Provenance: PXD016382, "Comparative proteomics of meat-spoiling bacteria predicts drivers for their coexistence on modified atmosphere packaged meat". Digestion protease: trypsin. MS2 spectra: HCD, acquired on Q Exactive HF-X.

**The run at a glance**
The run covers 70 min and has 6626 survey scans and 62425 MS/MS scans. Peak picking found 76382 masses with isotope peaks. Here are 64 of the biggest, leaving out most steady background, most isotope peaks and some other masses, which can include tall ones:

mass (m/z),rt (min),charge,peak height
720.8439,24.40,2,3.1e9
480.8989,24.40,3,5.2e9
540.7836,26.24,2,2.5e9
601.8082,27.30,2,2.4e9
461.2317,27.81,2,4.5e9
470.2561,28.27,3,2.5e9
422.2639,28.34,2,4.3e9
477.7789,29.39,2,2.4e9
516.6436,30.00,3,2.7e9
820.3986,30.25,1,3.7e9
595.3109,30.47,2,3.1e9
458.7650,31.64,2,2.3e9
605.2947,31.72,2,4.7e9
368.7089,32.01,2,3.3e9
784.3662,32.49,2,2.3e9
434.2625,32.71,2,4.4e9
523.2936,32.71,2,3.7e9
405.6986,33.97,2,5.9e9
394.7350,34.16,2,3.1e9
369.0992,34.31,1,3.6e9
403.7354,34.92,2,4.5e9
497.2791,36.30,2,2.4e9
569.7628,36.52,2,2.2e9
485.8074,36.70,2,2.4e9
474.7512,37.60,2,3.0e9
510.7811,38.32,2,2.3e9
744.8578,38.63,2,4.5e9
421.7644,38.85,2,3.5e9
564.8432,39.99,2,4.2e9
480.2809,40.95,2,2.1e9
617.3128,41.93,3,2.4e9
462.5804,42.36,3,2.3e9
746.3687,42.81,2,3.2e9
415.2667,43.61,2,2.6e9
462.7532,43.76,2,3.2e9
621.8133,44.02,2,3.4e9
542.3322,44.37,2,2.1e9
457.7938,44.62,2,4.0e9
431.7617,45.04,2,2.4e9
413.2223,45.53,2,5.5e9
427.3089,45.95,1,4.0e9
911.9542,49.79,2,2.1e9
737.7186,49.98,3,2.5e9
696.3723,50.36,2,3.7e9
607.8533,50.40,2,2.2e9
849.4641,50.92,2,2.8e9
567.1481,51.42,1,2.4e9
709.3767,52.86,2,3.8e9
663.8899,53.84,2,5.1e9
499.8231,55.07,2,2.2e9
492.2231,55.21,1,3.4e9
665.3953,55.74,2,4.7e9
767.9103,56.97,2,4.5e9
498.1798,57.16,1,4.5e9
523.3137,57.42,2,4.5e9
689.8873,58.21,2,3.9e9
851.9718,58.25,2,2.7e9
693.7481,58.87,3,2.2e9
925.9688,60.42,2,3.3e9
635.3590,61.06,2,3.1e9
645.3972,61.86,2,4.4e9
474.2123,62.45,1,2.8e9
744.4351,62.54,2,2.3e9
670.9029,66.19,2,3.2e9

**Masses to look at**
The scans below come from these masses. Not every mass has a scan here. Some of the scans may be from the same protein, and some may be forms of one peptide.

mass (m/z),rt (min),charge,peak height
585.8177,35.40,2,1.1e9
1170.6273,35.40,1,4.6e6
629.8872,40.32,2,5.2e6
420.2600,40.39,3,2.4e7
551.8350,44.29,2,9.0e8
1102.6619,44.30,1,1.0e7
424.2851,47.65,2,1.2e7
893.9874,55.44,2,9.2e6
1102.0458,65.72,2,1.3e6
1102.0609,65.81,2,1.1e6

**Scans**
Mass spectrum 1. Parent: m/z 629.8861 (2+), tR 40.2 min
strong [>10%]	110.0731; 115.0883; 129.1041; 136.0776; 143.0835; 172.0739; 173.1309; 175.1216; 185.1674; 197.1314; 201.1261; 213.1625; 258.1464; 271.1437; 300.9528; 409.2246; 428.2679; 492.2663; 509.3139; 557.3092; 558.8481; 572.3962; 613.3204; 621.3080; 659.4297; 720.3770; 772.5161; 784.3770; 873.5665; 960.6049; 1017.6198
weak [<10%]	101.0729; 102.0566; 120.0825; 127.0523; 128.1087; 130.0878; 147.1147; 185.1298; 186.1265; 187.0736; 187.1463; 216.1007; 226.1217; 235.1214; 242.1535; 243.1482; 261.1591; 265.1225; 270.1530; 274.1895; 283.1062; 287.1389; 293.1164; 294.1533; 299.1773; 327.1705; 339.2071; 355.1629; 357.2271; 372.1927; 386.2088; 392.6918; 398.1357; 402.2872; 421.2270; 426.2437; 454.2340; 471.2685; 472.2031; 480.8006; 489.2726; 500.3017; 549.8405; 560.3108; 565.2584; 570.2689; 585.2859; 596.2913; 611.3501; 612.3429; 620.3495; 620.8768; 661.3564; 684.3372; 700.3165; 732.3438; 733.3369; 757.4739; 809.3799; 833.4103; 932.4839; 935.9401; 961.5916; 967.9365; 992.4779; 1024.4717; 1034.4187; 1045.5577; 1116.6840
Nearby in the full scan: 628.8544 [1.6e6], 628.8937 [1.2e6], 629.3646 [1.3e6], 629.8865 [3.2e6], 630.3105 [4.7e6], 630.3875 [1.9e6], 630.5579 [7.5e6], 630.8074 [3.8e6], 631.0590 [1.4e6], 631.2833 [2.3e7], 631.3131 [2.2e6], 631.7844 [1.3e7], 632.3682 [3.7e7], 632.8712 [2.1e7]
First choice: AAVGSTLSGIVKR
Reliability: 0.99
Also possible: nothing close
Assignments:
a2	115.0883
b2	143.0835
y1	175.1216
b3	242.1535
internal LSG	258.1464
b4	299.1773
b5	386.2088
y3	402.2872
y9(2+)	480.8006
y10(2+)	509.3139
y11-18(2+)	549.8405
y11(2+)	558.8481
y5	572.3962
p-18(2+)	620.8768
y6	659.4297
y7	772.5161
y8	873.5665
y9	960.6049
y10	1017.6198
y11	1116.6840

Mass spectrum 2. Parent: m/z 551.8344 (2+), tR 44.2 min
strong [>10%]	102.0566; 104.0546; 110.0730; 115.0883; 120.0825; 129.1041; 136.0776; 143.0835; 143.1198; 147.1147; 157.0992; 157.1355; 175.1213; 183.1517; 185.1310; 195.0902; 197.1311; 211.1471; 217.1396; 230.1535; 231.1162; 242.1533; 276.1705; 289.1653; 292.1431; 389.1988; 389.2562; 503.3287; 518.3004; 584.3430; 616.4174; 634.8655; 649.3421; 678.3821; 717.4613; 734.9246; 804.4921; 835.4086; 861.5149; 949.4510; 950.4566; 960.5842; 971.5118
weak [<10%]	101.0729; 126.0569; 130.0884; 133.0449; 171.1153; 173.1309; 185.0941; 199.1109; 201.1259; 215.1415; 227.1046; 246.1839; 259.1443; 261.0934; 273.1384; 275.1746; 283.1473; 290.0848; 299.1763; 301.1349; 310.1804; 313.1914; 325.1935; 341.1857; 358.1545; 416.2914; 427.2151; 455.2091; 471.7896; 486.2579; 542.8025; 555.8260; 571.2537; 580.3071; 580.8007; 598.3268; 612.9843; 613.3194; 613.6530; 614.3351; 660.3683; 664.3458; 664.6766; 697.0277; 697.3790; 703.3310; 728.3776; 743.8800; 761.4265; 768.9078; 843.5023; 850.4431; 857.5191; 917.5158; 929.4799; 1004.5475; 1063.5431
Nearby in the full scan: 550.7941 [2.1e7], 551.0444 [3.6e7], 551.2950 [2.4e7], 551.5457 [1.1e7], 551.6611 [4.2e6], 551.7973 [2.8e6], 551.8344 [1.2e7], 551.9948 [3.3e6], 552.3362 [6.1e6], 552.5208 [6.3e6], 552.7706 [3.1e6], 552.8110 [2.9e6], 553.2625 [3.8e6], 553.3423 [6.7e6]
Compared with scan 1, this peptide measures about 156.10 Da lighter. Recurring here: scan 1's b2, b3 and b4. Shifted by that mass: scan 1's y3 to 246.1839 (y2 here), y5 to 416.2914 (y4 here), y6 to 503.3287 (y5 here), y8 to 717.4613 (y7 here), y9 to 804.4921 (y8 here).
First choice: AAVGSTLSGIVK
Reliability: 0.99
Also possible: nothing close
Assignments:
a2	115.0883
y1-18	129.1041
y1-17	130.0884
b2	143.0835
y1	147.1147
b3	242.1533
y2	246.1839
b4	299.1763
y4	416.2914
y10-18(2+)	471.7896
y5	503.3287
y7	717.4613
y8	804.4921
y9-18	843.5023
y9	861.5149
y10	960.5842

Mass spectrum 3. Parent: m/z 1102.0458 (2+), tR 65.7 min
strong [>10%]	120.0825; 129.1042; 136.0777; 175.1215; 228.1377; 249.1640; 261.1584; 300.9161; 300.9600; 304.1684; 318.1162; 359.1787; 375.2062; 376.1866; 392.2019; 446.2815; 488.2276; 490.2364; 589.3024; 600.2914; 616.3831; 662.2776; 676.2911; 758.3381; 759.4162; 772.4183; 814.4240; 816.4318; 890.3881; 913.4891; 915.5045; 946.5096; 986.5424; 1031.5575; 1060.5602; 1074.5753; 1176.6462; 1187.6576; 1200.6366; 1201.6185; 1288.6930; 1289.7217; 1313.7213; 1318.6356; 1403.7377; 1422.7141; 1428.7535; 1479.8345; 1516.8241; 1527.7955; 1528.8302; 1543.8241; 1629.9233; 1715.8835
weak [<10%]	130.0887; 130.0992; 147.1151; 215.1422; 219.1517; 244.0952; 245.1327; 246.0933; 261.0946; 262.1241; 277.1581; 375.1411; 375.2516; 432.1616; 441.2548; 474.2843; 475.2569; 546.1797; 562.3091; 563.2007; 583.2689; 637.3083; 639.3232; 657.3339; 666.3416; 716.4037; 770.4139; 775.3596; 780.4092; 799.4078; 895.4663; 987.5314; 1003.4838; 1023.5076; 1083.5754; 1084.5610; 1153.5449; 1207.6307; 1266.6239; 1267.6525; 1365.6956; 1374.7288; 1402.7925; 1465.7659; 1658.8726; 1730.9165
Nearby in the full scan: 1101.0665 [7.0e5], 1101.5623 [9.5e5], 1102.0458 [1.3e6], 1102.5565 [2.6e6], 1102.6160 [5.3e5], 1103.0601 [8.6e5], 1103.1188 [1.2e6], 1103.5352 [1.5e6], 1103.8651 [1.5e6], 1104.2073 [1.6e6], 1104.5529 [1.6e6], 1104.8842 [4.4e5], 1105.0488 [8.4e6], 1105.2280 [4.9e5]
First choice: INMEGMVDLVDAVGGINVDNK
Reliability: 0.90
Also possible: nothing close
Assignments:
y1-18	129.1042
y1-17	130.0887
y1	147.1151
b2	228.1377
y2	261.1584
internal MEG	318.1162
b3	359.1787
internal NME	375.1411
y3	376.1866
internal NMEG	432.1616
y4	475.2569
b4	488.2276
y5	589.3024
b6	676.2911
b7-17	758.3381
y7	759.4162
b7	775.3596
y8-17	799.4078
y8	816.4318
b8	890.3881
y9	915.5045
y10	986.5424
b9	1003.4838
y12	1200.6366
y13	1313.7213
y14	1428.7535
y16	1658.8726
y17	1715.8835
Likely co-fragmented peptide: VFGGLTLLDTLQSQDGISALR, 2+, precursor 1102.61. Ions: y1 175.1215, b3 304.1684, y4 446.2815, y6 616.3831, y9 946.5096, y10 1074.5753, y11 1187.6576, y13 1403.7377, y14 1516.8241

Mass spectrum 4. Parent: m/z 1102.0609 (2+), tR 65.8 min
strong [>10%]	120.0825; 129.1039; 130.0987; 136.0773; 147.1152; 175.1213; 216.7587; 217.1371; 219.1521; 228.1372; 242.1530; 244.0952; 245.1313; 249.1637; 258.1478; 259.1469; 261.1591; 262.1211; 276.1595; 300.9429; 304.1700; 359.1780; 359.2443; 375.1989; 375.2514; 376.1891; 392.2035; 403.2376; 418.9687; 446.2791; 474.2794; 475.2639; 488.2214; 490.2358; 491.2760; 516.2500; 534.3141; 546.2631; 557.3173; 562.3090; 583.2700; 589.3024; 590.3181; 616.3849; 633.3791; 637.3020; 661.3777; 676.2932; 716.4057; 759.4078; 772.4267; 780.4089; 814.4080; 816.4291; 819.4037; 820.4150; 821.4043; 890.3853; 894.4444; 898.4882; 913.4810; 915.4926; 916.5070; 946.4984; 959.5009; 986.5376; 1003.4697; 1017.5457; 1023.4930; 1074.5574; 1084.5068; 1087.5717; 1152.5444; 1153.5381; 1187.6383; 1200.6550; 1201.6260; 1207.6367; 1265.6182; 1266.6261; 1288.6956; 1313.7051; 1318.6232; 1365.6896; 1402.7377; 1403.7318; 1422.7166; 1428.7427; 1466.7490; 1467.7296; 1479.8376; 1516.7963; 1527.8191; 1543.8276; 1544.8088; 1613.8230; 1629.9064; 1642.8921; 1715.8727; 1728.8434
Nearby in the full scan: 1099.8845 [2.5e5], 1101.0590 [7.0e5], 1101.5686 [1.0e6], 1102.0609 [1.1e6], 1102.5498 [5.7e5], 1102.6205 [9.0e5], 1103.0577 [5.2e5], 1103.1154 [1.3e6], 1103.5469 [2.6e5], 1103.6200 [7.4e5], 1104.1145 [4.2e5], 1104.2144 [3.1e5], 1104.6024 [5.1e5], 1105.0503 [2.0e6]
Same precursor as scan 3 and at about the same time. The peaks in common include that scan's y5, y7, y8, y9, y10, y13, y14 and y17.
First choice: INMEGMVDLVDAVGGINVDNK
Reliability: 0.99
Also possible: nothing close
Assignments:
y1-18	129.1039
y1	147.1152
b2	228.1372
y2	261.1591
b3	359.1780
y3	376.1891
y4	475.2639
b4	488.2214
y5	589.3024
b6	676.2932
y7	759.4078
y8	816.4291
b8	890.3853
y9	915.4926
y10	986.5376
b9	1003.4697
y13	1313.7051
y14	1428.7427
y15	1527.8191
y17	1715.8727
b17	1728.8434
Likely co-fragmented peptide: VFGGLTLLDTLQSQDGISALR, 2+, precursor 1102.61. Ions: y1 175.1213, b3 304.1700, y3 359.2443, y4 446.2791, b5 474.2794, y6 616.3849, y12 1288.6956, y13 1403.7318, y15 1629.9064

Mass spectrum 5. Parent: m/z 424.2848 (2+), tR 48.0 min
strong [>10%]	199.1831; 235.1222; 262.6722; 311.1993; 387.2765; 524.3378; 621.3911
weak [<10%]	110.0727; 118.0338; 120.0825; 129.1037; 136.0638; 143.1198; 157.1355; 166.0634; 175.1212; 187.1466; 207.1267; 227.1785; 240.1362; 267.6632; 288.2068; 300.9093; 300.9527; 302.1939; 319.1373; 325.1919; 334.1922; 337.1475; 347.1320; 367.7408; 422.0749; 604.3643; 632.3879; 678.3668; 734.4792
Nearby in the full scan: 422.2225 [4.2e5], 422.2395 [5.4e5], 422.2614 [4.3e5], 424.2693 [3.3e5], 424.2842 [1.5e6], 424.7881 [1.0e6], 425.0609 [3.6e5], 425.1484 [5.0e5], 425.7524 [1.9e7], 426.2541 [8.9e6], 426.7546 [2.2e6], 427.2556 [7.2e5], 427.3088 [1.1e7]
First choice: unidentified

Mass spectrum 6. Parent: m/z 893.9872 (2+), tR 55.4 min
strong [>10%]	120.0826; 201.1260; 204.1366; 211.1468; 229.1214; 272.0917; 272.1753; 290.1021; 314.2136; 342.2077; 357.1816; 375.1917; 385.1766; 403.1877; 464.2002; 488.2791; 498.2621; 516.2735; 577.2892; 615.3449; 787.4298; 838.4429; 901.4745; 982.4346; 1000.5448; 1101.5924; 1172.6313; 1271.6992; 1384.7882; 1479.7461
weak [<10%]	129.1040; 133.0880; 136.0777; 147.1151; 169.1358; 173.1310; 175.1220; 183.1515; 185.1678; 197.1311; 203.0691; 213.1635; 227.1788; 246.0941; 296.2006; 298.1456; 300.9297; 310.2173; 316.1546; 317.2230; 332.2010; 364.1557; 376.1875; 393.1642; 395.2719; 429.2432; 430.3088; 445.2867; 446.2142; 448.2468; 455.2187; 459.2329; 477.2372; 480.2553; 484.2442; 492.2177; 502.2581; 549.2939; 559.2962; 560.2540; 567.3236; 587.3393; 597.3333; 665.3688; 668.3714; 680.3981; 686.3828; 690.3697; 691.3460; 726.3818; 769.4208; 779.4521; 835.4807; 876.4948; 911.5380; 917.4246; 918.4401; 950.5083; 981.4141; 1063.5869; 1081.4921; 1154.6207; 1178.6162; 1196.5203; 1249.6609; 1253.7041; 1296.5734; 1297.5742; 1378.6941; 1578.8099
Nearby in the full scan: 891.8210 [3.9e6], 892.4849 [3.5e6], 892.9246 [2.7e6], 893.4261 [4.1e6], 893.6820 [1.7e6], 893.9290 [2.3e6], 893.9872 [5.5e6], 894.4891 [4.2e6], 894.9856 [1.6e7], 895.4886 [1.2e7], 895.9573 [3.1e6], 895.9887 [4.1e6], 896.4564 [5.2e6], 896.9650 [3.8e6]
First choice: SDSILVATVNPIEDSVK
Reliability: 0.99
Also possible: nothing close
Assignments:
y1-18	129.1040
y1	147.1151
internal SI-28	173.1310
internal LV-28	185.1678
internal SI	201.1260
b2	203.0691
internal LV	213.1635
internal IL	227.1788
b3-18	272.0917
b3	290.1021
internal SIL-18	296.2006
internal DSI-18	298.1456
internal SIL	314.2136
internal DSI	316.1546
a4	375.1917
b4-18	385.1766
b4	403.1877
internal DSIL	429.2432
y4	448.2468
internal PIED	455.2187
a5	488.2791
b5-18	498.2621
b5	516.2735
y5	577.2892
b6-18	597.3333
b6	615.3449
b7-18	668.3714
b7	686.3828
y6	690.3697
b8-18	769.4208
b8	787.4298
y8	901.4745
b10	1000.5448
y10	1101.5924
y11-18	1154.6207
y11	1172.6313
y12	1271.6992
y13	1384.7882
Likely co-fragmented peptide: IPVTEADLDGLGYLQGK, 2+, precursor 894.98. Ions: y2 204.1366, b2 211.1468, b3 310.2173, y6 665.3688, b7 726.3818, y8 835.4807, y9 950.5083, y10 1063.5869, y11 1178.6162, y12 1249.6609, y13 1378.6941, y14 1479.7461

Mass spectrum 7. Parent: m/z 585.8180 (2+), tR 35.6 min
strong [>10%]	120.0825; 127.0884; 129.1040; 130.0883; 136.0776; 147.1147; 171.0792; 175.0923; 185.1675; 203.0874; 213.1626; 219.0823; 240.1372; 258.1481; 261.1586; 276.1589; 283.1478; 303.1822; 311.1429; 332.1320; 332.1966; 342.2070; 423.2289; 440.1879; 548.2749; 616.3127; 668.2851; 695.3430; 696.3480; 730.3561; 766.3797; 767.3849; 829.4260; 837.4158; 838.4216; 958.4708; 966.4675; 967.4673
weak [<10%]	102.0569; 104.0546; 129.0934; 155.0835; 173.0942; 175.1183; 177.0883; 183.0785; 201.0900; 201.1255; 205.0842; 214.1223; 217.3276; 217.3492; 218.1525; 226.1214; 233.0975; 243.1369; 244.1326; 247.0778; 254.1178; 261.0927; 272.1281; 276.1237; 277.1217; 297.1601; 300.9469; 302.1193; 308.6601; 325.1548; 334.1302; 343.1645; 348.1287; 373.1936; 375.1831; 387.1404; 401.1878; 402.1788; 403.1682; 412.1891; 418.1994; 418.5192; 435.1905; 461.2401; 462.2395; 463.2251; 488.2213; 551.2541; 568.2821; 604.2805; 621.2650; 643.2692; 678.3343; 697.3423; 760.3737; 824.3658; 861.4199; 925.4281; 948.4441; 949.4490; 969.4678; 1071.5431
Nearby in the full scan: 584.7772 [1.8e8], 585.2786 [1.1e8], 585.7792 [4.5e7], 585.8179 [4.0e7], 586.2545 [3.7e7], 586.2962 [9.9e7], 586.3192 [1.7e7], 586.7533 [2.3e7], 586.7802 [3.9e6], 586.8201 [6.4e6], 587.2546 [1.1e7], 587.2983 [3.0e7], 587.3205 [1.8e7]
First choice: VLEVNPTDQR
Reliability: 0.90
Also possible: nothing close
Assignments:
imm E	102.0569
y1	175.1183
a2	185.1675
b2	213.1626
y2	303.1822
y5(2+)	308.6601
b3	342.2070
y5	616.3127
y6	730.3561
y7	829.4260
y8	958.4708
Likely co-fragmented peptide: AMEAAFSEANK, 2+, precursor 584.78. Ions: y1 147.1147, b2 203.0874, y2 261.1586, b3 332.1320, y3 332.1966, b4 403.1682, y4 461.2401, y5 548.2749, y6 695.3430, y7 766.3797, y8 837.4158, y9 966.4675

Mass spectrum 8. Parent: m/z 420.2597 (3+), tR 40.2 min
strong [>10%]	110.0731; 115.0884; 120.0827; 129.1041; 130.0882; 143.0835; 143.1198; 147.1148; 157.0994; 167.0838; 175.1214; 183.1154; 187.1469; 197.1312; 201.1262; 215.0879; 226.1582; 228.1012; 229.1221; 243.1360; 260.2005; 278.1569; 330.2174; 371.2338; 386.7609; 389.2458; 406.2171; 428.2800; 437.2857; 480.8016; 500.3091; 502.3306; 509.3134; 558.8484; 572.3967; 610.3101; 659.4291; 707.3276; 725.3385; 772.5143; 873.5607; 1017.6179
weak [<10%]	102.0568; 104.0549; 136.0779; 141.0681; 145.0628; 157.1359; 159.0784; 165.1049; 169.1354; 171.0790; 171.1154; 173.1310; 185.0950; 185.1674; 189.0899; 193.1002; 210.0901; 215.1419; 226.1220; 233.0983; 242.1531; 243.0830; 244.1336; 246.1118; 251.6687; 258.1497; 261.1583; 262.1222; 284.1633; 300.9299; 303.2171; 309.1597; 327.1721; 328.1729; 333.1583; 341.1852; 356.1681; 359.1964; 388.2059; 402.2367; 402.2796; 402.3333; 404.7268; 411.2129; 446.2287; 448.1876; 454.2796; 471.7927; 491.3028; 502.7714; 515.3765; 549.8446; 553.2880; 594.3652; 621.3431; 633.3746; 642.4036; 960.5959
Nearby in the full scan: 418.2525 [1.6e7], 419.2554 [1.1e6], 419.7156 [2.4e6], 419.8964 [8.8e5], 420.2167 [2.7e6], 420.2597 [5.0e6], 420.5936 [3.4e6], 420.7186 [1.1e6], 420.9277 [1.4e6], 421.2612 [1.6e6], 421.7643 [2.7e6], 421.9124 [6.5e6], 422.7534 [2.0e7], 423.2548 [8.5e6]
The same neutral mass as scan 1, in a different charge state and at about the same time. Recurring here: that scan's y6, y7, y8, y9, y9(2+), y10, y10(2+) and y11(2+).
First choice: AAVGSTLSGIVKR
Reliability: 0.99
Also possible: nothing close
Assignments:
a2	115.0884
b2	143.0835
y1	175.1214
internal VGS-18	226.1220
internal GST-18	228.1012
b3	242.1531
internal VGS	244.1336
internal GST	246.1118
internal LSG	258.1497
y2	303.2171
y6(2+)	330.2174
internal GSTL	359.1964
internal LSGI	371.2338
y7(2+)	386.7609
y8-18(2+)	428.2800
y8(2+)	437.2857
y9-18(2+)	471.7927
y9(2+)	480.8016
y10-18(2+)	500.3091
y10(2+)	509.3134
y4	515.3765
y11-18(2+)	549.8446
y11(2+)	558.8484
y5	572.3967
y12(2+)	594.3652
y6-17	642.4036
y6	659.4291
y7	772.5143
y8	873.5607
y9	960.5959
y10	1017.6179
Likely co-fragmented peptide: IDGFGAMK, 2+, precursor 419.72. Ions: y1 147.1148, b2 229.1221, y2 278.1569, y4 406.2171, y5 553.2880, y6 610.3101, y7 725.3385

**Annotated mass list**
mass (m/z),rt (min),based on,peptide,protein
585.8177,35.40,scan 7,VLEVNPTDQR,rpsA
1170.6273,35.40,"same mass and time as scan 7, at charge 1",VLEVNPTDQR,rpsA
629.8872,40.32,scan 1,AAVGSTLSGIVKR,rpsA
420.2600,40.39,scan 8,AAVGSTLSGIVKR,rpsA
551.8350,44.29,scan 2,AAVGSTLSGIVK,rpsA
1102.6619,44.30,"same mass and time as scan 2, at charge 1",AAVGSTLSGIVK,rpsA
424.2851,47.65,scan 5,unlabelled,-
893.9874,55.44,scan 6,SDSILVATVNPIEDSVK,LCP family protein (A0AAW9JVX7)
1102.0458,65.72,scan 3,INMEGMVDLVDAVGGINVDNK,LCP family protein (A0AAW9JVX7)
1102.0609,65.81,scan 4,INMEGMVDLVDAVGGINVDNK,LCP family protein (A0AAW9JVX7)

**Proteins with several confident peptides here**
- Scans 1, 2, 7 and 8: 3 peptides of 30S ribosomal protein S1 (rpsA, A0AAW9K3U8). These scans cover residues 283-295 and 340-349 of its 402 residues.
- Scans 3, 4 and 6: 2 peptides of LCP family protein (RAK27_08955, A0AAW9JVX7). These scans cover residues 113-129 and 179-199 of its 457 residues.